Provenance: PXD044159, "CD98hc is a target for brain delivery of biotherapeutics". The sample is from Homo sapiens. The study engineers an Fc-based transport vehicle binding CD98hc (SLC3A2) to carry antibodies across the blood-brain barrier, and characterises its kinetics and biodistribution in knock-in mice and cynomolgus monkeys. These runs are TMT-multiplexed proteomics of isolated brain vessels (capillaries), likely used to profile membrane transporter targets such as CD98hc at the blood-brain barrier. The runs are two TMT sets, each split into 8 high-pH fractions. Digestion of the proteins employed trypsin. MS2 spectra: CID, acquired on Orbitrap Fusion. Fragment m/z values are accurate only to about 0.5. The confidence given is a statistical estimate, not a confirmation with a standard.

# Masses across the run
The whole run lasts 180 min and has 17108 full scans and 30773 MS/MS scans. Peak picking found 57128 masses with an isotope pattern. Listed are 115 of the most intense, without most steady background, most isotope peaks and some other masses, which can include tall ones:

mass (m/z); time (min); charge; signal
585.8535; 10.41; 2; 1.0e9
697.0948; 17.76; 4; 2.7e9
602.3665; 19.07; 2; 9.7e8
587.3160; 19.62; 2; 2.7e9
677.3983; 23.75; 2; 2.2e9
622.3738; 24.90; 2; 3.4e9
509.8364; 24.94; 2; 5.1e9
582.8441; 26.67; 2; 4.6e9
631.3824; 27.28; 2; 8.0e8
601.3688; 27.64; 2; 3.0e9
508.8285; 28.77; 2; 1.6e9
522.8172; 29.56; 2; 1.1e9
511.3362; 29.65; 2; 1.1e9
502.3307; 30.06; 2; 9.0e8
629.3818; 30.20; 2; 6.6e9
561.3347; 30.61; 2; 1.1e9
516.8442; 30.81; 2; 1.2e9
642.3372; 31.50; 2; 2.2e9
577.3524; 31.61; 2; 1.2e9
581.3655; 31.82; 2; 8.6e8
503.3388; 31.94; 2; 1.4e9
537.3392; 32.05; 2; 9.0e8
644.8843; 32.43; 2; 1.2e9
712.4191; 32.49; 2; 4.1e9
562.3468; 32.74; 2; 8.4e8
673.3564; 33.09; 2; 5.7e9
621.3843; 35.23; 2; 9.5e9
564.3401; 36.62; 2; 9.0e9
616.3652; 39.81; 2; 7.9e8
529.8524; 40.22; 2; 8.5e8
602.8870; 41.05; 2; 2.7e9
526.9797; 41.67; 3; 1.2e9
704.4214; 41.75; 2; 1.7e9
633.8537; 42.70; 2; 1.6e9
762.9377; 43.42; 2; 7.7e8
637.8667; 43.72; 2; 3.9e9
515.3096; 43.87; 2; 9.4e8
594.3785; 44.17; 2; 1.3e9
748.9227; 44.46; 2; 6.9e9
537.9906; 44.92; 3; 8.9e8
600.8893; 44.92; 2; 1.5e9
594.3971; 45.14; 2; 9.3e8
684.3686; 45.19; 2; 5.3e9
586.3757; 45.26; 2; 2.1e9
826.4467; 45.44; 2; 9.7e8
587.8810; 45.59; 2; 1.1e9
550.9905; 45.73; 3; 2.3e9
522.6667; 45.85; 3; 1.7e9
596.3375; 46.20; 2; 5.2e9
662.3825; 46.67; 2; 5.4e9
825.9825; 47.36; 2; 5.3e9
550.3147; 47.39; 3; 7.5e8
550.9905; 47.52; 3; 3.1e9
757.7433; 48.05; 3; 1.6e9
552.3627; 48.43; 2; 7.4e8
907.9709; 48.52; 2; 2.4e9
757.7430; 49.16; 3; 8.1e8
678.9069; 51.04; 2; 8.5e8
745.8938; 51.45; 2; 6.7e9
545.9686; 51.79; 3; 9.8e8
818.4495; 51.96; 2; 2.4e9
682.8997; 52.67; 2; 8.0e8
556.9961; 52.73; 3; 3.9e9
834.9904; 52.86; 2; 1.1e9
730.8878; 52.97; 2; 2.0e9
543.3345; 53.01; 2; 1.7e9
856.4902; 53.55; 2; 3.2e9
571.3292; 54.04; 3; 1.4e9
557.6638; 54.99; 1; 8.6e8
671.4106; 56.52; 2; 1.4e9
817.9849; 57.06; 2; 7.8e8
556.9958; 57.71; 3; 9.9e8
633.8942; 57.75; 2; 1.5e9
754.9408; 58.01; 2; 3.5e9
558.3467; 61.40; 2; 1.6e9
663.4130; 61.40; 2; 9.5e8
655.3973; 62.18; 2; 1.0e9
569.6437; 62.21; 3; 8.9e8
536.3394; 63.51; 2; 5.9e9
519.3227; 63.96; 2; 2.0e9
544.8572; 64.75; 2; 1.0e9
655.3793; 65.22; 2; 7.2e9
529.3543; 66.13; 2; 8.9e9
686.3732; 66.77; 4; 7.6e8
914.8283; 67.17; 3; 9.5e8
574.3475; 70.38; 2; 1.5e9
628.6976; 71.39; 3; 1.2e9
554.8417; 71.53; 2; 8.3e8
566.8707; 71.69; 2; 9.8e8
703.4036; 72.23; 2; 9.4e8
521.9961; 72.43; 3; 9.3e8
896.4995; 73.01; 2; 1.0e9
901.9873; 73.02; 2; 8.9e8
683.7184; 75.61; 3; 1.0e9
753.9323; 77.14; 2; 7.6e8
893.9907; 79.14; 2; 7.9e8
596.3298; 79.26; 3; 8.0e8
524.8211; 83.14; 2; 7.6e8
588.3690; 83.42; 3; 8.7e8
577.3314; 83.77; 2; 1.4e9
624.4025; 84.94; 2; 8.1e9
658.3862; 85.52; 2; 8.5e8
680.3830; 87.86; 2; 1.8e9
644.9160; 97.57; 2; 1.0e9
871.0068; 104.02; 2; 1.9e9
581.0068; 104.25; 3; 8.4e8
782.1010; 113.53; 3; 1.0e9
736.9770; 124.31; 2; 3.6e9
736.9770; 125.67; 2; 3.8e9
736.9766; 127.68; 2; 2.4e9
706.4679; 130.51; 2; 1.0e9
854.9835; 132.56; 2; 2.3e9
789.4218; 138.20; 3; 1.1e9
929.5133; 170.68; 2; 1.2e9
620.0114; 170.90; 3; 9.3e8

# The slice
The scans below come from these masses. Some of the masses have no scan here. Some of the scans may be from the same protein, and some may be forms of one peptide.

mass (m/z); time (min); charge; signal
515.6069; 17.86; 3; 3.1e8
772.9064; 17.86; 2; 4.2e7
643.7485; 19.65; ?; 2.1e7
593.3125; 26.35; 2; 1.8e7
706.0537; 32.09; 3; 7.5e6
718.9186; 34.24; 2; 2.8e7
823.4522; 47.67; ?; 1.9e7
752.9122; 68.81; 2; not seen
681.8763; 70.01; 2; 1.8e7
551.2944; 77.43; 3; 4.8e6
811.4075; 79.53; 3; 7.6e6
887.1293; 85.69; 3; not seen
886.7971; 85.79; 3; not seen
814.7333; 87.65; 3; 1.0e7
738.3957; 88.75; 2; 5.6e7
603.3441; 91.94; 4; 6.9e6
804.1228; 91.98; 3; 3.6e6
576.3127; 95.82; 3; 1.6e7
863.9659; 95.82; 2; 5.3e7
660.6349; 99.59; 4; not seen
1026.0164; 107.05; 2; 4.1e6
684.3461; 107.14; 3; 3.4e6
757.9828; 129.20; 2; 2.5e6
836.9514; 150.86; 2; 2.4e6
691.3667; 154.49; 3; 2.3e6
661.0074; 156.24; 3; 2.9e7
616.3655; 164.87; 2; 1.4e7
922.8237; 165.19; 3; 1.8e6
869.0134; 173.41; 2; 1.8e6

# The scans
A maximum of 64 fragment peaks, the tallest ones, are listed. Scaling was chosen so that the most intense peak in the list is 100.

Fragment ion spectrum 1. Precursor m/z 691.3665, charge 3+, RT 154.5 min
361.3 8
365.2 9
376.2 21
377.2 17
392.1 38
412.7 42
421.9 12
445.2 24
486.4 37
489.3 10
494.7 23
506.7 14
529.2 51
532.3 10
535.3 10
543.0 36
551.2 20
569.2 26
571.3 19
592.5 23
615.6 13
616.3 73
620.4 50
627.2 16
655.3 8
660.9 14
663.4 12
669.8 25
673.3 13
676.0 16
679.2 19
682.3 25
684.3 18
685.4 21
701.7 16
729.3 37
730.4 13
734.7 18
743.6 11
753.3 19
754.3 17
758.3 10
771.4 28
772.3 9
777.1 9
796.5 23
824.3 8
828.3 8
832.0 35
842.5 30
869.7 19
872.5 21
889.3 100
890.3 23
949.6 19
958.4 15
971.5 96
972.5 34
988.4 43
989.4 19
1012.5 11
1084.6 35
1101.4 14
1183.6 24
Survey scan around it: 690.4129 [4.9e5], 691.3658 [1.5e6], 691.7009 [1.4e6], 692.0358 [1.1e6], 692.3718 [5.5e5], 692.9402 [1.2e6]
Interpreted peaks:
392.1,y3
529.2,y4
616.3,y5
729.3,y6
365.2,y6++
889.3,y7
445.2,y7++
988.4,y8
494.7,y8++
551.2,y9++
872.5,y15++
571.3,b3
684.3,b4
771.4,b5
842.5,b6
971.5,b7
1084.6,b8
543.0,b8++
1183.6,b9
592.5,b9++
869.7,b14++
949.6,b15++
663.4,b10-H2O++
832.0,b13-H2O++
685.4,precursor-H2O+++
730.4,y6 isotope
772.3,b5 isotope
890.3,y7 isotope
972.5,b7 isotope
989.4,y8 isotope
Possible sequences:
* (tmt)-VLELSAELVC(cam)LSHGC(cam)R (confidence 99%)

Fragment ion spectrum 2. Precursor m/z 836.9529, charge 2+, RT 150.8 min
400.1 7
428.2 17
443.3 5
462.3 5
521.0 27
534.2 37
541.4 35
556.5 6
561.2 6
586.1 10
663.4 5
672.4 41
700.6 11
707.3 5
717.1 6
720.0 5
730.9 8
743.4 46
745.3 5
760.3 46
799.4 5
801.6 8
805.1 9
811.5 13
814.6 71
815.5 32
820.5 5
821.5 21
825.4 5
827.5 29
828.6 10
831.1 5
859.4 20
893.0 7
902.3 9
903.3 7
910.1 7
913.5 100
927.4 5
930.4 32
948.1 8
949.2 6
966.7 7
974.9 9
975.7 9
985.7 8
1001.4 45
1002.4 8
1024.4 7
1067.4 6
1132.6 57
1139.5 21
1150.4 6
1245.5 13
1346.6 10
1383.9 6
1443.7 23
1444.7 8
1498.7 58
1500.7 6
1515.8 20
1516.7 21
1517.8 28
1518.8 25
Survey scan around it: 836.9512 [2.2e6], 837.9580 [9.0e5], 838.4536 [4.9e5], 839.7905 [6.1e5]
Interpreted peaks:
534.2,y4
663.4,y5
760.3,y6
859.4,y7
930.4,y8
1001.4,y9
1132.6,y10
1245.5,y11
1346.6,y12
428.2,b2
541.4,b3
672.4,b4
743.4,b5
814.6,b6
913.5,b7
1139.5,b9
1498.7,b12
815.5,b6 isotope
1002.4,y9 isotope
Possible sequences:
* (tmt)-PTLMAAVPEIMDR (confidence 99%)

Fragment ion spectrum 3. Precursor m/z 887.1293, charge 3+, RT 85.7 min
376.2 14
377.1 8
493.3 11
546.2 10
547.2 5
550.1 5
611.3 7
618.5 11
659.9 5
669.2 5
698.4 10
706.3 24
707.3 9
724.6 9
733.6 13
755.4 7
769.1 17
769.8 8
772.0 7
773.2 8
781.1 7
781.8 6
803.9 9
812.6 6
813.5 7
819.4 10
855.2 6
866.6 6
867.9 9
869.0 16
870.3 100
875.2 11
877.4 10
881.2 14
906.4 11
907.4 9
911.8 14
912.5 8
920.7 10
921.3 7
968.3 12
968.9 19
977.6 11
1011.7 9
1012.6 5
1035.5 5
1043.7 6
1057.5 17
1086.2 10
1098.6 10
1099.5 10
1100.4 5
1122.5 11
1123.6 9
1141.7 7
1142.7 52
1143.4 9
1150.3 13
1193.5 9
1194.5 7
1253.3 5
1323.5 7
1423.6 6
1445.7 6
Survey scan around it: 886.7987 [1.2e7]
Interpreted peaks:
376.2,y1
546.2,y3
706.3,y4
819.4,y5
906.4,y6
1035.5,y7
1122.5,y8
1193.5,y9
1423.6,y11
781.1,y12++
1150.3,y18++
1099.5,b7
669.2,b9++
733.6,b10++
769.8,b11++
877.4,b13++
921.3,b14++
977.6,b15++
1057.5,b16++
1086.2,b17++
1142.7,b18++
772.0,y12-H2O++
803.9,b12-H2O++
968.9,b15-NH3++ or b15-H2O++
881.2,precursor-H2O+++
707.3,y4 isotope
1100.4,b7 isotope
1123.6,y8 isotope
1194.5,y9 isotope
Possible sequences:
* (tmt)-MPHVQ(deam)YIHTEASESLC(cam)GLK(tmt) (confidence 65%)
* (tmt)-MPHVQYIHTEASESLC(cam)GLK(tmt) as its M+1 isotope (confidence 10%)

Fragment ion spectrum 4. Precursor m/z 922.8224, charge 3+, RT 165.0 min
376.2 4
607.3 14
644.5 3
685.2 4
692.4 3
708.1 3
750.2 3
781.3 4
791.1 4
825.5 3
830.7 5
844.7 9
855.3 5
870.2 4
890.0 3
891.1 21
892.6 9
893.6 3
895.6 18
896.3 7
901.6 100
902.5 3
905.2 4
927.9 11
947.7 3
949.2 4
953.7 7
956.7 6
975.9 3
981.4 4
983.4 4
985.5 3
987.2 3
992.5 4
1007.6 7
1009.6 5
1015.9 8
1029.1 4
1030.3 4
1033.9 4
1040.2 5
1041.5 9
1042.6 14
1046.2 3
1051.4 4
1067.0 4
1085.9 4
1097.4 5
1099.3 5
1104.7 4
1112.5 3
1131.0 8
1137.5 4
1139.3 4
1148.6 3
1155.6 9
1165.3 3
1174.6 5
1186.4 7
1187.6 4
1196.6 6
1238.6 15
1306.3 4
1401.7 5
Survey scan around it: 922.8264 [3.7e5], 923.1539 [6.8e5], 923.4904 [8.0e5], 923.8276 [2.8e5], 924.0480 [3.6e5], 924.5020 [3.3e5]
Interpreted peaks:
376.2,y1
992.5,y6
1041.5,y16++
1099.3,y17++
1042.6,b7
1401.7,b10
844.7,b13++
956.7,b15++
1139.3,b18++
1155.6,b8 or y18++
Possible sequences:
* (tmt)-QVLDLEDLVFTQGSHFM(ox)ANK(tmt) (confidence 99%)

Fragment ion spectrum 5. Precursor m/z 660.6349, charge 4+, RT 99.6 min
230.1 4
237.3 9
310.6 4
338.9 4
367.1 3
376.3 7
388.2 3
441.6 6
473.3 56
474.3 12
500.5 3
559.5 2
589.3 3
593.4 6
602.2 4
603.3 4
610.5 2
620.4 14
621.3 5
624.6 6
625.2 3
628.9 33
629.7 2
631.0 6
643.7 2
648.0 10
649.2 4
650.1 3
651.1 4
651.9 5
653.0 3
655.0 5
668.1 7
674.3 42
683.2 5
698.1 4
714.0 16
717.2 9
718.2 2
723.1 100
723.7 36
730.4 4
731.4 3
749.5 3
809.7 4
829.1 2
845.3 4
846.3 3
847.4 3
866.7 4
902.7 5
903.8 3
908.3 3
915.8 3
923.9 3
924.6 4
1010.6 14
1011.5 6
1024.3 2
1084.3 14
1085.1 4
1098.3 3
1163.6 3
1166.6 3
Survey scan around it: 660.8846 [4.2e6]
Interpreted peaks:
376.3,y1
473.3,y2
237.3,y2++
620.4,y3
749.5,y4
866.7,y11++
1024.3,y14++
367.1,b1
593.4,b3
809.7,b11++
902.7,b12++
1010.6,b14++
674.3,b14+++
1084.3,b15++
723.1,b15+++
717.2,b15-H2O+++
474.3,y2 isotope
621.3,y3 isotope
Possible sequences:
* (tmt)-HIITVDGK(tmt)PPTWSEFPK(tmt) (confidence 99%)

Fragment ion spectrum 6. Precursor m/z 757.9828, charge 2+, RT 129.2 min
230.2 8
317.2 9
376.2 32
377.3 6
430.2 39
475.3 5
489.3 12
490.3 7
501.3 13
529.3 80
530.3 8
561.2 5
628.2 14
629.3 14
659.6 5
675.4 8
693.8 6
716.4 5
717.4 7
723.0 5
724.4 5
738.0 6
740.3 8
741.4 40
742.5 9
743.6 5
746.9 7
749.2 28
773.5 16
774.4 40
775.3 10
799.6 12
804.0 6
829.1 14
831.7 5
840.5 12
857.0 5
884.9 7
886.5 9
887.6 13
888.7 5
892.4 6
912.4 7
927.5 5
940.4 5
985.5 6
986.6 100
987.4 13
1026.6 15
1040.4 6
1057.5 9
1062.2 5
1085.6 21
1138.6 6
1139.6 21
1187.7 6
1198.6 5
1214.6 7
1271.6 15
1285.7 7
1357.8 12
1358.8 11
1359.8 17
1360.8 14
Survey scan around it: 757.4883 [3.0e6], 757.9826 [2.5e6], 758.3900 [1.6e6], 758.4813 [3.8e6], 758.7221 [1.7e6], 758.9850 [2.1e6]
Interpreted peaks:
376.2,y1
489.3,y2
717.4,y4
774.4,y5
887.6,y6
986.6,y7
1085.6,y8
1214.6,y9
430.2,b2
529.3,b3
628.2,b4
741.4,b5
1026.6,b8
1139.6,b9
724.4,b5-NH3
501.3,a3
749.2,precursor-H2O++
377.3,y1 isotope
530.3,b3 isotope
742.5,b5 isotope
775.3,y5 isotope
888.7,y6 isotope
987.4,y7 isotope
Possible sequences:
* (tmt)-AEVVLGN(deam)IIK(tmt) (confidence 40%)

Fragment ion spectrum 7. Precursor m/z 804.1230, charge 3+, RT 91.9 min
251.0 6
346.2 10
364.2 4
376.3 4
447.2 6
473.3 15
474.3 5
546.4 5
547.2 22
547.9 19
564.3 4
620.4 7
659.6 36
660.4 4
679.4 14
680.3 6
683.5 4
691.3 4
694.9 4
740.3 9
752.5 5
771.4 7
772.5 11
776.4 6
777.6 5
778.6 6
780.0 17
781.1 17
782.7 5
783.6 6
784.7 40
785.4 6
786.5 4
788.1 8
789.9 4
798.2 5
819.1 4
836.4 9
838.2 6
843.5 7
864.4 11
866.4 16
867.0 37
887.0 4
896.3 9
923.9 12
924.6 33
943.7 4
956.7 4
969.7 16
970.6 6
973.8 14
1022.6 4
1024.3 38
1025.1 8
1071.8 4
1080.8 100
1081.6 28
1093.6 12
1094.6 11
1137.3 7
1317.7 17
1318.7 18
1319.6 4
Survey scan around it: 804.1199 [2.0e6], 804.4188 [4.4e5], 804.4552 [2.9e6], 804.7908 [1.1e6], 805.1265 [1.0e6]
Relative to scan 5, this peptide measures about 229.16 Da lighter. Recurring here: scan 5's y1, y2, y3, y11++ and y14++. Moved by the same mass, divided by the ion's charge: that scan's b3 to 364.2, b11++ to 694.9, b12++ to 788.1, b14++ to 896.3, b15++ to 969.7.
Interpreted peaks:
376.3,y1
473.3,y2
620.4,y3
836.4,y5
1022.6,y6
1317.7,y9
659.6,y9++
838.2,y10++
866.4,y11++
923.9,y12++
973.8,y13++
1024.3,y14++
1080.8,y15++
1137.3,y16++
251.0,b2
364.2,b3
564.3,b5
679.4,b6
1093.6,b8
547.2,b8++
694.9,b11++
788.1,b12++
896.3,b14++
969.7,b15++
346.2,b3-H2O
447.2,b4-H2O
546.4,b5-H2O
887.0,b14-H2O++
474.3,y2 isotope
680.3,b6 isotope
Possible sequences:
* HIITVDGK(tmt)PPTWSEFPK(tmt) (confidence 99%)

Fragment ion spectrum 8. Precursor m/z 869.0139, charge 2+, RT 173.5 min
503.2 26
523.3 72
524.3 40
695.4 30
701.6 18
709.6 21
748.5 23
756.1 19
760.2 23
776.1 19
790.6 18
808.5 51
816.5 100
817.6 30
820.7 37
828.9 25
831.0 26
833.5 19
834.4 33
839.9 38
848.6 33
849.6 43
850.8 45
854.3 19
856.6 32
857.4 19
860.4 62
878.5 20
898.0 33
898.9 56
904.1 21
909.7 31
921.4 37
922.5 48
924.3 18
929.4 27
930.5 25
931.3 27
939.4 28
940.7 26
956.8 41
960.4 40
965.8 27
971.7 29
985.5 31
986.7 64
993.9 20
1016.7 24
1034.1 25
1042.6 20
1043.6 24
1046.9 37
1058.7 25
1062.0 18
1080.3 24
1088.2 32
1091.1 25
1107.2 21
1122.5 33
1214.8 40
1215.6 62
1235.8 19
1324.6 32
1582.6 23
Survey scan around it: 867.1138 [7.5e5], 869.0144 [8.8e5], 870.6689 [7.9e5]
Interpreted peaks:
523.3,y2
695.4,y4
808.5,y5
701.6,b5
816.5,b6
1042.6,b8
1214.8,b10
817.6,b6 isotope
Possible sequences:
* (tmt)-AISSLDLLGDFK(tmt) (confidence 90%)

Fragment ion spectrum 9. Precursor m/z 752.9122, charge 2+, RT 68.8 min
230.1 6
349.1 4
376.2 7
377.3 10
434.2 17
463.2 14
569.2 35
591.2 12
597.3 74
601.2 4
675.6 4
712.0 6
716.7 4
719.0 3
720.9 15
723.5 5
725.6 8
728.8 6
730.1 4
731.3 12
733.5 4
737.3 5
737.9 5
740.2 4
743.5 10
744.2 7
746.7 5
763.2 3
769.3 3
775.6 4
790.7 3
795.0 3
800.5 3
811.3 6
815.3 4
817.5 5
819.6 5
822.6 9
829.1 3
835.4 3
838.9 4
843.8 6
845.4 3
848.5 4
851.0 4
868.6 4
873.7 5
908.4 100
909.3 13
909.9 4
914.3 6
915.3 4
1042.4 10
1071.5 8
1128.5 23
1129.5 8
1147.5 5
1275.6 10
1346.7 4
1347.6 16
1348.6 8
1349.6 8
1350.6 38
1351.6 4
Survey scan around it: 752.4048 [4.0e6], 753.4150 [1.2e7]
Interpreted peaks:
376.2,y1
463.2,y2
591.2,y3
811.3,y5
908.4,y6
1071.5,y7
1128.5,y8
377.3,b1
434.2,b2
597.3,b3
914.3,b6
1042.4,b7
1129.5,b8
737.3,y4-NH3
349.1,a1
569.2,a3
909.3,y6 isotope
915.3,b6 isotope
Possible sequences:
* (tmt)-FGYPGYQSK(tmt) (confidence 99%)

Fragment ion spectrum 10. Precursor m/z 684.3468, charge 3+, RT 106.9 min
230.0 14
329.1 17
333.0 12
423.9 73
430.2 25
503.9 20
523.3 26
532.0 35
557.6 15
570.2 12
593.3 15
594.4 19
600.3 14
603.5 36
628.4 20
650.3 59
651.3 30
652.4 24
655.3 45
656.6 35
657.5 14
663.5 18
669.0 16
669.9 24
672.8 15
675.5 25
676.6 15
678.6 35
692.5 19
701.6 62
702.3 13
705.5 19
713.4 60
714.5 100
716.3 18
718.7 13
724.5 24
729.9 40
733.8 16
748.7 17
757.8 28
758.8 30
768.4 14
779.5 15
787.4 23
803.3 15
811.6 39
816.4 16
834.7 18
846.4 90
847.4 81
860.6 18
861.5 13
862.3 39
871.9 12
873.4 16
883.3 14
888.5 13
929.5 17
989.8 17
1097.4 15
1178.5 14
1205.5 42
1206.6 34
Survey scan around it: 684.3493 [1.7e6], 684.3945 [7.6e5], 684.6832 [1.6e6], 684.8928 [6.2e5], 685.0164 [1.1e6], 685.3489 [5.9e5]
Interpreted peaks:
329.1,y3
430.2,y4
593.3,y5
650.3,y6
846.4,y8
423.9,y8++
503.9,y9++
532.0,y10++
1178.5,y11
669.9,y12++
600.3,b4
713.4,b5
873.4,b6
1205.5,b9
603.5,b9++
701.6,b11++
729.9,b12++
862.3,b14++
594.4,b9-H2O++
692.5,b11-H2O++
523.3,b8++ or y10-H2O++
811.6,b13++ or y15++
678.6,precursor-H2O+++
651.3,y6 isotope
1206.6,b9 isotope
Possible sequences:
* (tmt)-SLGLIC(cam)DGC(cam)PVGYTGPR (confidence 99%)

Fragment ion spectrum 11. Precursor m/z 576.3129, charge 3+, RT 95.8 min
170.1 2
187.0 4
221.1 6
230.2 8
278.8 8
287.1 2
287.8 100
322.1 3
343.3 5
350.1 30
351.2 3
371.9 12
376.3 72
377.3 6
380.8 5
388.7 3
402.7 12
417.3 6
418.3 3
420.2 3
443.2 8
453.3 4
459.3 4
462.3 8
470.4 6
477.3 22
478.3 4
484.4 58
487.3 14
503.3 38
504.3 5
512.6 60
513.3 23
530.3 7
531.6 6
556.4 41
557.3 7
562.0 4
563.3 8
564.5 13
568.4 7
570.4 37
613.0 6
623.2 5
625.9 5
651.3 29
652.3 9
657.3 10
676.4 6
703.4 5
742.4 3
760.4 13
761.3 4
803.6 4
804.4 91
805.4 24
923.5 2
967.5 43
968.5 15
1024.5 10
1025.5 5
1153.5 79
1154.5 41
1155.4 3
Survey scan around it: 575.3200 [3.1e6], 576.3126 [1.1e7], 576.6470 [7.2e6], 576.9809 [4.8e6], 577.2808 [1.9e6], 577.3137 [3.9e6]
Interpreted peaks:
376.3,y1
477.3,y2
287.8,y3++
703.4,y4
760.4,y5
380.8,y5++
923.5,y6
462.3,y6++
564.5,y8++
613.0,y9++
503.3,b2
657.3,b4
804.4,b5
402.7,b5++
967.5,b6
484.4,b6++
1024.5,b7
512.6,b7++
1153.5,b8
625.9,b9++
676.4,b10++
459.3,y2-H2O
556.4,y3-H2O
742.4,y5-H2O
371.9,y5-H2O++
453.3,y6-H2O++
568.4,b8-H2O++
570.4,precursor-H2O+++
377.3,y1 isotope
478.3,y2 isotope
504.3,b2 isotope
761.3,y5 isotope
805.4,b5 isotope
968.5,b6 isotope
1025.5,b7 isotope
1154.5,b8 isotope
Possible sequences:
* (tmt)-C(cam)LPGFYGEPTK(tmt) (confidence 99%)

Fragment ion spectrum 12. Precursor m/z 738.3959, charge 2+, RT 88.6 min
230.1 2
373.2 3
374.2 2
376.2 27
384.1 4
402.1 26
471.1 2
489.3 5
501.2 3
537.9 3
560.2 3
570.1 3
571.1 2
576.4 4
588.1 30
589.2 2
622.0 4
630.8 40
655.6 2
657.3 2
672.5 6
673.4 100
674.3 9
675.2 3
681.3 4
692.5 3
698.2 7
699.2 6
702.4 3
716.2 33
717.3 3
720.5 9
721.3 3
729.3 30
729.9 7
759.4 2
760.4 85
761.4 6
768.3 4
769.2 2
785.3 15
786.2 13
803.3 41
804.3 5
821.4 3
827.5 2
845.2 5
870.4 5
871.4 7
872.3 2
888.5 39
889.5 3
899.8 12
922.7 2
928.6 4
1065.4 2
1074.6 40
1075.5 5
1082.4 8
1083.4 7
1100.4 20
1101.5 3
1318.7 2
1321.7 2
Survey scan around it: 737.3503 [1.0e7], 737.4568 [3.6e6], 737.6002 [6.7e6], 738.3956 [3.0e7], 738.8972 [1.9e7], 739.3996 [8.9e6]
Interpreted peaks:
376.2,y1
489.3,y2
576.4,y3
673.4,y4
760.4,y5
888.5,y6
1074.6,y7
537.9,y7++
630.8,y8++
681.3,y9++
402.1,b3
588.1,b4
716.2,b5
803.3,b6
1100.4,b9
870.4,y6-H2O
871.4,y6-NH3
384.1,b3-H2O
570.1,b4-H2O
698.2,b5-H2O
785.3,b6-H2O
1082.4,b9-H2O
560.2,a4
729.3,precursor-H2O++
589.2,b4 isotope
674.3,y4 isotope
717.3,b5 isotope
761.4,y5 isotope
804.3,b6 isotope
872.3,y6-NH3 isotope
889.5,y6 isotope
1075.5,y7 isotope
1101.5,b9 isotope
Possible sequences:
* NTWWQSPSIK(tmt) (confidence 99%)

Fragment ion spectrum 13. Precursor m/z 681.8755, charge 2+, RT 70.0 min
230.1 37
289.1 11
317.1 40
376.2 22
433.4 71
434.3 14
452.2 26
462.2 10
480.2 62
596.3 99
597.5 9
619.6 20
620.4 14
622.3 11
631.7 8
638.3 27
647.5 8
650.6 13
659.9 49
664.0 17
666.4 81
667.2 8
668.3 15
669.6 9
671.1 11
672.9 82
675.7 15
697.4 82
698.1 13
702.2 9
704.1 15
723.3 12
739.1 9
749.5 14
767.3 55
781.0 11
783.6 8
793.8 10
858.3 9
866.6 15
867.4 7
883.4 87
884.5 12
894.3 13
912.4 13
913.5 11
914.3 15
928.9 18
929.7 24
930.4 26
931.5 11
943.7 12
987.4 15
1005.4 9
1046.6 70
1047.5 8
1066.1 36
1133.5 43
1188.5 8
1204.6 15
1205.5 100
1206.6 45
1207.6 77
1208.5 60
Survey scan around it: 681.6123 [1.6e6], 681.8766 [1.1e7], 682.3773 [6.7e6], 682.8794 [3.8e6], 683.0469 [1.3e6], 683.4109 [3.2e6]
Interpreted peaks:
376.2,y1
433.4,y2
596.3,y3
697.4,y4
883.4,y5
1046.6,y6
317.1,b1
480.2,b2
666.4,b3
767.3,b4
930.4,b5
987.4,b6
462.2,b2-H2O
912.4,b5-H2O
289.1,a1
452.2,a2
638.3,a3
672.9,precursor-H2O++
434.3,y2 isotope
597.5,y3 isotope
667.2,b3 isotope
884.5,y5 isotope
931.5,b5 isotope
1047.5,y6 isotope
Possible sequences:
* (tmt)-SYWTYGK(tmt) (confidence 99%)

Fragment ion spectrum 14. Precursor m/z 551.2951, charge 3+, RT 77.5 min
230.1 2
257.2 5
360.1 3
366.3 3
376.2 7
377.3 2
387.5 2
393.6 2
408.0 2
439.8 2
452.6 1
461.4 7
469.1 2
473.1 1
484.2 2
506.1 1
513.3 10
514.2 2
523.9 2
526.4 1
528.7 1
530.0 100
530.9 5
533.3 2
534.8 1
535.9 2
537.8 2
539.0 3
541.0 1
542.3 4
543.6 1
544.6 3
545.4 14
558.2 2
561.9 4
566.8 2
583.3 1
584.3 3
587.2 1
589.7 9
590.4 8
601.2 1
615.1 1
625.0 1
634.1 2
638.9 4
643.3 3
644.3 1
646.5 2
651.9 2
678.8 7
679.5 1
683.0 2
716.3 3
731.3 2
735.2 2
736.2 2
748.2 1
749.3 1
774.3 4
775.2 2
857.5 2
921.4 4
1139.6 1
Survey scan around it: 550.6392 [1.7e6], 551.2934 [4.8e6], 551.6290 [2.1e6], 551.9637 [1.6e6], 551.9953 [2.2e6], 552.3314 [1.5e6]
Interpreted peaks:
376.2,y1
513.3,y2
257.2,y2++
584.3,y3
731.3,y4
366.3,y4++
530.0,b3
643.3,b4
774.3,b5
921.4,b6
461.4,b6++
638.9,b9++
545.4,precursor-H2O+++
377.3,y1 isotope
514.2,y2 isotope
530.9,b3 isotope
644.3,b4 isotope
775.2,b5 isotope
Possible sequences:
* (tmt)-NADLMM(ox)FAHK(tmt) (confidence 98%)

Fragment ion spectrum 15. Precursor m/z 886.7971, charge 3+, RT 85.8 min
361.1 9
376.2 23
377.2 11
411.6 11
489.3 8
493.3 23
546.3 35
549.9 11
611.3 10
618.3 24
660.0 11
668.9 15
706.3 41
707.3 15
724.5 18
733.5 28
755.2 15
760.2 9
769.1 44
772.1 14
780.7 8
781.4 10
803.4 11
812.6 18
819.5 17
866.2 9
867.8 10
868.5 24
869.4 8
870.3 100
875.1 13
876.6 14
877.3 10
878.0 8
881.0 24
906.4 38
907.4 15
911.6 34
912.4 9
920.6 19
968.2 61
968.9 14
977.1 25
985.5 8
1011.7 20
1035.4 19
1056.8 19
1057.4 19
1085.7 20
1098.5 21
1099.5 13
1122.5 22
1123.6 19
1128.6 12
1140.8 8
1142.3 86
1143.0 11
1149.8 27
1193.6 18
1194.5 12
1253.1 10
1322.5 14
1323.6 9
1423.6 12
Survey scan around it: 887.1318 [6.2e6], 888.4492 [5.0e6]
Interpreted peaks:
376.2,y1
489.3,y2
546.3,y3
706.3,y4
819.5,y5
906.4,y6
1035.4,y7
1122.5,y8
1193.6,y9
1322.5,y10
1423.6,y11
780.7,y12++
1149.8,y18++
361.1,b1
411.6,b5++
985.5,b6
493.3,b6++
1098.5,b7
549.9,b7++
618.3,b8++
668.9,b9++
733.5,b10++
769.1,b11++
812.6,b12++
920.6,b14++
977.1,b15++
1056.8,b16++
1085.7,b17++
1142.3,b18++
660.0,b9-H2O++
803.4,b12-H2O++
867.8,b13-H2O++
911.6,b14-H2O++
968.2,b15-H2O++
881.0,precursor-H2O+++
707.3,y4 isotope
907.4,y6 isotope
1099.5,b7 isotope
1123.6,y8 isotope
1194.5,y9 isotope
1323.6,y10 isotope
Possible sequences:
* (tmt)-MPHVQYIHTEASESLC(cam)GLK(tmt) (confidence 99%)

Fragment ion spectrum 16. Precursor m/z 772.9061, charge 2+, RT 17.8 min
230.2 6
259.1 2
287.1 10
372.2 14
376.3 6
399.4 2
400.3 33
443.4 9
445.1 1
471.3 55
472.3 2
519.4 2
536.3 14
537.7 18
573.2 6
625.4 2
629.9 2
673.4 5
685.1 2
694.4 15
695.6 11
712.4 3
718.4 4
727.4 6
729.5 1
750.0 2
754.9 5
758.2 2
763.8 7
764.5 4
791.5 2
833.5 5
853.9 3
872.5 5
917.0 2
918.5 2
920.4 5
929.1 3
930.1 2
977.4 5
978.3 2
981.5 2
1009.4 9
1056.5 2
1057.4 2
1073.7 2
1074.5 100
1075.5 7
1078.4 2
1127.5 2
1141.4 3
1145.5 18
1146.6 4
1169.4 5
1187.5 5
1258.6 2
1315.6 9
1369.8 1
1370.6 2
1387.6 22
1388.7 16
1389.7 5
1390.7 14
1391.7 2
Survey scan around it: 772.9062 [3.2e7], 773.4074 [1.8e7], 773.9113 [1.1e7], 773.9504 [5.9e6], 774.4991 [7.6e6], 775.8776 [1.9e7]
Interpreted peaks:
376.3,y1
536.3,y2
673.4,y3
833.5,y4
920.4,y5
977.4,y6
1074.5,y7
537.7,y7++
1145.5,y8
573.2,y8++
287.1,b1
400.3,b2
471.3,b3
625.4,b5
712.4,b6
872.5,b7
1009.4,b8
1169.4,b9
519.4,y2-NH3
1056.5,y7-H2O
1127.5,y8-H2O
694.4,b6-H2O
259.1,a1
372.2,a2
443.4,a3
1141.4,a9
763.8,precursor-H2O++
472.3,b3 isotope
978.3,y6 isotope
1075.5,y7 isotope
1146.6,y8 isotope
Possible sequences:
* (tmt)-GLAPGSC(cam)HC(cam)K(tmt) (confidence 99%)

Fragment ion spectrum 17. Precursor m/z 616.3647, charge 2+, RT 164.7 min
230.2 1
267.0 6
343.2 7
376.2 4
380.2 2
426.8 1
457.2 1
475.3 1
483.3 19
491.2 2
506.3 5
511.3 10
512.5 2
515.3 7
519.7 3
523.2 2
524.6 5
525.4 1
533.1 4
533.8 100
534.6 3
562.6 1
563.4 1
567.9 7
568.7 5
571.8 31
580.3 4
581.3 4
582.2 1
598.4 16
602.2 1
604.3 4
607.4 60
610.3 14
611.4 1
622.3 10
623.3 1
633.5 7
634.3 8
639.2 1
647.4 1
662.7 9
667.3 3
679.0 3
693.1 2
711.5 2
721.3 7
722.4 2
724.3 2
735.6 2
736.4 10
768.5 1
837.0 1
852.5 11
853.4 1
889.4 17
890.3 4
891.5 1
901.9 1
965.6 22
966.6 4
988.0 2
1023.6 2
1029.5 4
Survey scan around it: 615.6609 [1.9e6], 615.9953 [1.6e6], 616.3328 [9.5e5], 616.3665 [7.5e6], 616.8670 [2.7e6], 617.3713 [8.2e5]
Interpreted peaks:
267.0,y2
622.3,y6
721.3,y7
889.4,y9
343.2,b1
511.3,b3
610.3,b4
667.3,b5
852.5,b7
965.6,b8
604.3,y6-H2O
483.3,a3
607.4,precursor-H2O++
512.5,b3 isotope
611.4,b4 isotope
623.3,y6 isotope
722.4,y7 isotope
853.4,b7 isotope
890.3,y9 isotope
966.6,b8 isotope
Possible sequences:
* (tmt)-LPAVGGQLTF (confidence 99%)

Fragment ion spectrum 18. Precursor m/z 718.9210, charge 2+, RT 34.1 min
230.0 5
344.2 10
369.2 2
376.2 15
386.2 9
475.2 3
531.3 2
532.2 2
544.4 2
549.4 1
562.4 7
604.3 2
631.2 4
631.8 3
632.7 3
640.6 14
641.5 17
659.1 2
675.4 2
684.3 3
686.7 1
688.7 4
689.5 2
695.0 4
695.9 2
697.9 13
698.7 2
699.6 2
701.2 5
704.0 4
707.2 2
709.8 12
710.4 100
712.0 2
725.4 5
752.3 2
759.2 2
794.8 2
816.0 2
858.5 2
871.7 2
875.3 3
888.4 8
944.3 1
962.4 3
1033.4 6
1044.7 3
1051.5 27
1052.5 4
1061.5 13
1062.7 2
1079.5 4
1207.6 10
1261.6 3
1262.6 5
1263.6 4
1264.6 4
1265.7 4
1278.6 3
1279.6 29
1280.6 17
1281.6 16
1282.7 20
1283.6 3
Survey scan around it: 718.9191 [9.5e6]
Interpreted peaks:
376.2,y1
475.2,y2
562.4,y3
725.4,y4
888.4,y5
1051.5,y6
386.2,b1
875.3,b4
962.4,b5
1061.5,b6
531.3,b2-H2O
532.2,b2-NH3
684.3,a3
709.8,precursor-H2O++
1052.5,y6 isotope
Possible sequences:
* (tmt)-RYYYSVK(tmt) (confidence 99%)

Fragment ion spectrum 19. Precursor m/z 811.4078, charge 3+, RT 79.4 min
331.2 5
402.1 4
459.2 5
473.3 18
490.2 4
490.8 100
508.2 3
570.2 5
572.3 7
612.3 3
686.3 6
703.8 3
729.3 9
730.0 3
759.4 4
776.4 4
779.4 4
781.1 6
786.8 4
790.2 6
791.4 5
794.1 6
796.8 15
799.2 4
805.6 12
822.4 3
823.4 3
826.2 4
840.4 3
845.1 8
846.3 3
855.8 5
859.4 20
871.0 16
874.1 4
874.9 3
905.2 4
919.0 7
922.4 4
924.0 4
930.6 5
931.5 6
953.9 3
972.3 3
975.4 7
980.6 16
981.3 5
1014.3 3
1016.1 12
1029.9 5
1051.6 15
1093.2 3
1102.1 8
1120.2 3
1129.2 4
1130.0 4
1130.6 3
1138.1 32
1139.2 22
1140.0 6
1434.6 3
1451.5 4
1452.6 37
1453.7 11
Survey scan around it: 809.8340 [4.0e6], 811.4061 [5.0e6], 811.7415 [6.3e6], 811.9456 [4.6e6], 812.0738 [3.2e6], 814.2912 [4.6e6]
Interpreted peaks:
473.3,y2
776.4,y4
980.6,y6
490.8,y6++
729.3,y10++
874.1,y12++
1016.1,y15++
1051.6,y16++
331.2,b1
402.1,b2
459.2,b3
572.3,b4
686.3,b5
975.4,b7
1452.6,b11
759.4,y4-NH3
1434.6,b11-H2O
805.6,precursor-H2O+++
1453.7,b11 isotope
Possible sequences:
* (tmt)-TAGINC(cam)ETC(cam)TDGFFRPK(tmt) (confidence 99%)

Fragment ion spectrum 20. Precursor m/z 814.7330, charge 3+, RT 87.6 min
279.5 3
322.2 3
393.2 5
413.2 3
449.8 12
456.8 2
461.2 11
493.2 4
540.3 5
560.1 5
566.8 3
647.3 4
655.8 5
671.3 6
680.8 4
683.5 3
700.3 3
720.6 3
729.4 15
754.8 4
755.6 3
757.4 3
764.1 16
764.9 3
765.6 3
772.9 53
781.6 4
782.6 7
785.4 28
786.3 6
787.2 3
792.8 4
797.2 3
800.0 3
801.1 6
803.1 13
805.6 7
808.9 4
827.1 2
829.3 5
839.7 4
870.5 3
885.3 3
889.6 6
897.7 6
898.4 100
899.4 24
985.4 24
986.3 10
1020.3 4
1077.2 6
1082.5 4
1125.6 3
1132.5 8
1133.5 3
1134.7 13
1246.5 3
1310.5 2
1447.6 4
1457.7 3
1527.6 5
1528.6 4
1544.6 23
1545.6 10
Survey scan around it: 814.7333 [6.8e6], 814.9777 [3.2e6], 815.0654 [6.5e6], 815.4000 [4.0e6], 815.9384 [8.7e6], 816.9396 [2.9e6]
Interpreted peaks:
700.3,y5
985.4,y8
493.2,y8++
1132.5,y9
566.8,y9++
1246.5,y10
680.8,y11++
1447.6,y12
829.3,y14++
461.2,b2
671.3,b4
785.4,b5
1082.5,b8
1310.5,b10
655.8,b10++
1457.7,b11
729.4,b11++
1077.2,b17++
1134.7,b18++
449.8,y7++ or b6++
772.9,y13++ or b12++
898.4,b6 or y7
1544.6,y13 or b12
786.3,b5 isotope
986.3,y8 isotope
1133.5,y9 isotope
Possible sequences:
* (tmt)-AC(cam)PLNIPSNNFSPTC(cam)HLDR (confidence 99%)

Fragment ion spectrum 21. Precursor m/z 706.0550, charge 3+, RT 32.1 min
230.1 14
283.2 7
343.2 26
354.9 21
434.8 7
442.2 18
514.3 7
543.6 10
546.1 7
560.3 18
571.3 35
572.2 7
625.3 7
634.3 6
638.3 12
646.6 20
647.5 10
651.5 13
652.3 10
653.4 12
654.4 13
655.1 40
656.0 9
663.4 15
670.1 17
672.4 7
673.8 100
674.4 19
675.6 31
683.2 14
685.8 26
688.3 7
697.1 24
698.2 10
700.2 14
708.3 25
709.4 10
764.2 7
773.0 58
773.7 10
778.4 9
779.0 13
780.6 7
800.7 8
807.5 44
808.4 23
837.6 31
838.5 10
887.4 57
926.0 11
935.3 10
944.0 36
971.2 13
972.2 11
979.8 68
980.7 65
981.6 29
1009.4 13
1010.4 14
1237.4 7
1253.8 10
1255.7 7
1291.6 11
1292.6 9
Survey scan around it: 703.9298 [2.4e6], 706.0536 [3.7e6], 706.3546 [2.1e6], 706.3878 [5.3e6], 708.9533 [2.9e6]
Interpreted peaks:
560.3,y4
674.4,y5
655.1,y11++
773.0,y13++
837.6,y14++
887.4,y15++
343.2,b1
442.2,b2
571.3,b3
708.3,b4
354.9,b4++
807.5,b5
778.4,b12++
971.2,b15++
634.3,b10-H2O++
572.2,b3 isotope
709.4,b4 isotope
808.4,b5 isotope
Possible sequences:
* (tmt)-LVEHVPGQPVRNPQC(cam)R as its M+1 isotope (confidence 95%)

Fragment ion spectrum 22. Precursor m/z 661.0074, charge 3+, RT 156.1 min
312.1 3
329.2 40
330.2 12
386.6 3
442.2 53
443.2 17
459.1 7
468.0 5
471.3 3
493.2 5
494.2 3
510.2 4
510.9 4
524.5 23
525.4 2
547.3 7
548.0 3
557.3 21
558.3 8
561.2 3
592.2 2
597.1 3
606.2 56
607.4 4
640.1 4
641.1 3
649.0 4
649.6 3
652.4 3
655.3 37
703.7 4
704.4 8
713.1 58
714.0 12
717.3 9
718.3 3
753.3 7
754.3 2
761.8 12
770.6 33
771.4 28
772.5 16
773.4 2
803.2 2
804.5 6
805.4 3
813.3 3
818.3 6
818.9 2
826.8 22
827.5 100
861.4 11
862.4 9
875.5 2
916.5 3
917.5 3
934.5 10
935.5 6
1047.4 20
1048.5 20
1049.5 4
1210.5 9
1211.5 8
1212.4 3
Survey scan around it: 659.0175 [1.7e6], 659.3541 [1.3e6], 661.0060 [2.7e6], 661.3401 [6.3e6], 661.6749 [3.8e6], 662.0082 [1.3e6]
Interpreted peaks:
329.2,y3
442.2,y4
557.3,y5
934.5,y8
471.3,b2
717.3,b4
804.5,b5
861.4,b6
1047.4,b7
524.5,b7++
1210.5,b8
606.2,b8++
713.1,b10++
770.6,b11++
826.8,b12++
875.5,b13++
312.1,y3-NH3
916.5,y8-H2O
917.5,y8-NH3
655.3,precursor-H2O+++
718.3,b4 isotope
805.4,b5 isotope
935.5,y8 isotope
1211.5,b8 isotope
Possible sequences:
* (tmt)-IQDMSGWYLTDLPGR (confidence 99%)

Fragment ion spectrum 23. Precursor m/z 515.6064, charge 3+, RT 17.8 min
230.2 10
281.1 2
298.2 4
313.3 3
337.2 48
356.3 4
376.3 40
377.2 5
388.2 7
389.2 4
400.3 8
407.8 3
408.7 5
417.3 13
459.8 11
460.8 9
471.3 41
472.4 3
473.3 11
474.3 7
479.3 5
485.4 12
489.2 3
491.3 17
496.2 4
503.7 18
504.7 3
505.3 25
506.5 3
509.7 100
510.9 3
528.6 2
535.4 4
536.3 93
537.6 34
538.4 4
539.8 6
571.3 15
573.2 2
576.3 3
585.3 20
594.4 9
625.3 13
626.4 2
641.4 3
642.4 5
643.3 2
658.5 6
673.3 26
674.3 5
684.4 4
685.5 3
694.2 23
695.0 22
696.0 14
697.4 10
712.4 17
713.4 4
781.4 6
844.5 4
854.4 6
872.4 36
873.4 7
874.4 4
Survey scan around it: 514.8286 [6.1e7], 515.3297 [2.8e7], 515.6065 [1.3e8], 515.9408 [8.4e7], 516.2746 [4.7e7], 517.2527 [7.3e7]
Same neutral mass as scan 16, at another charge and at about the same time. Shared peaks include scan 16's b5, b6, b7, y1, y2, y3, y7++ and y8++.
Interpreted peaks:
376.3,y1
536.3,y2
673.3,y3
337.2,y3++
417.3,y4++
489.2,y6++
537.6,y7++
573.2,y8++
400.3,b2
471.3,b3
625.3,b5
712.4,b6
872.4,b7
505.3,b8++
585.3,b9++
854.4,b7-H2O
509.7,precursor-H2O+++
377.2,y1 isotope
472.4,b3 isotope
626.4,b5 isotope
674.3,y3 isotope
713.4,b6 isotope
873.4,b7 isotope
Possible sequences:
* (tmt)-GLAPGSC(cam)HC(cam)K(tmt) (confidence 99%)

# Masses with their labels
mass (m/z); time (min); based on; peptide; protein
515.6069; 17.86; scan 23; (tmt)-GLAPGSC(cam)HC(cam)K(tmt); LAMA2
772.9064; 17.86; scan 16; (tmt)-GLAPGSC(cam)HC(cam)K(tmt); LAMA2
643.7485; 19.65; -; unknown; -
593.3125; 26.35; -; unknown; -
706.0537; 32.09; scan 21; (tmt)-LVEHVPGQPVRNPQC(cam)R as its M+1 isotope; LAMA2
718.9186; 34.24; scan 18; (tmt)-RYYYSVK(tmt); LAMA2
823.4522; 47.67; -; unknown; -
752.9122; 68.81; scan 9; (tmt)-FGYPGYQSK(tmt); TIMP3
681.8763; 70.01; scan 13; (tmt)-SYWTYGK(tmt); LAMA2
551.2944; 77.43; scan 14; (tmt)-NADLMM(ox)FAHK(tmt); LAMA2
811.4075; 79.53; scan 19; (tmt)-TAGINC(cam)ETC(cam)TDGFFRPK(tmt); LAMA2
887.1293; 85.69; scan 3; (tmt)-MPHVQ(deam)YIHTEASESLC(cam)GLK(tmt) (uncertain); TIMP3, if the peptide is right
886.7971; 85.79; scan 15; (tmt)-MPHVQYIHTEASESLC(cam)GLK(tmt); TIMP3
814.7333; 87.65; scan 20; (tmt)-AC(cam)PLNIPSNNFSPTC(cam)HLDR; LAMA2
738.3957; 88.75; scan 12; NTWWQSPSIK(tmt); LAMA2
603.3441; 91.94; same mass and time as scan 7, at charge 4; HIITVDGK(tmt)PPTWSEFPK(tmt); ACSL3
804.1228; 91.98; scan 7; HIITVDGK(tmt)PPTWSEFPK(tmt); ACSL3
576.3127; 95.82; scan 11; (tmt)-C(cam)LPGFYGEPTK(tmt); LAMA2
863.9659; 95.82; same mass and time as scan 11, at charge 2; (tmt)-C(cam)LPGFYGEPTK(tmt); LAMA2
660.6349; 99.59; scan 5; (tmt)-HIITVDGK(tmt)PPTWSEFPK(tmt); ACSL3
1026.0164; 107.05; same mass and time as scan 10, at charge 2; (tmt)-SLGLIC(cam)DGC(cam)PVGYTGPR; LAMA2
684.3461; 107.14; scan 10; (tmt)-SLGLIC(cam)DGC(cam)PVGYTGPR; LAMA2
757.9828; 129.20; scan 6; (tmt)-AEVVLGN(deam)IIK(tmt) (only a guess); KCNAB2, if the peptide is right
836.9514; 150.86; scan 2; (tmt)-PTLMAAVPEIMDR; ACSL3 (or a close relative)
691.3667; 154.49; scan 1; (tmt)-VLELSAELVC(cam)LSHGC(cam)R; ACSL3
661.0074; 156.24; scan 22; (tmt)-IQDMSGWYLTDLPGR; LAMA2
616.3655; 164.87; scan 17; (tmt)-LPAVGGQLTF; LAMA2
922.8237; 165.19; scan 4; (tmt)-QVLDLEDLVFTQGSHFM(ox)ANK(tmt); SNRNP200
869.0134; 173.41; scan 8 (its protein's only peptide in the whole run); (tmt)-AISSLDLLGDFK(tmt); SHROOM4 (rests on one peptide)

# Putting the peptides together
- Scans 1, 2, 5 and 7: 3 peptides of Fatty acid CoA ligase Acsl3 (ACSL3, O95573). These scans cover residues 233-249, 333-348 and 377-389 of its 720 residues. 1 of the peptides could also come from a close relative.
- Scans 9 and 15: 2 peptides of Metalloproteinase inhibitor 3 (TIMP3, P35625). These scans cover residues 76-94 and 172-180 of its 211 residues. Scan 3 may belong here too.
- Scans 10, 11, 12, 13, 14, 16, 17, 18, 19, 20, 21, 22 and 23: 12 peptides of Laminin subunit alpha-2 (LAMA2, P24043). These scans cover residues 69-84, 107-116, 252-261, 273-279, 385-401, 436-445, 530-551, 595-604, 788-798 and 808-843 of its 3122 residues.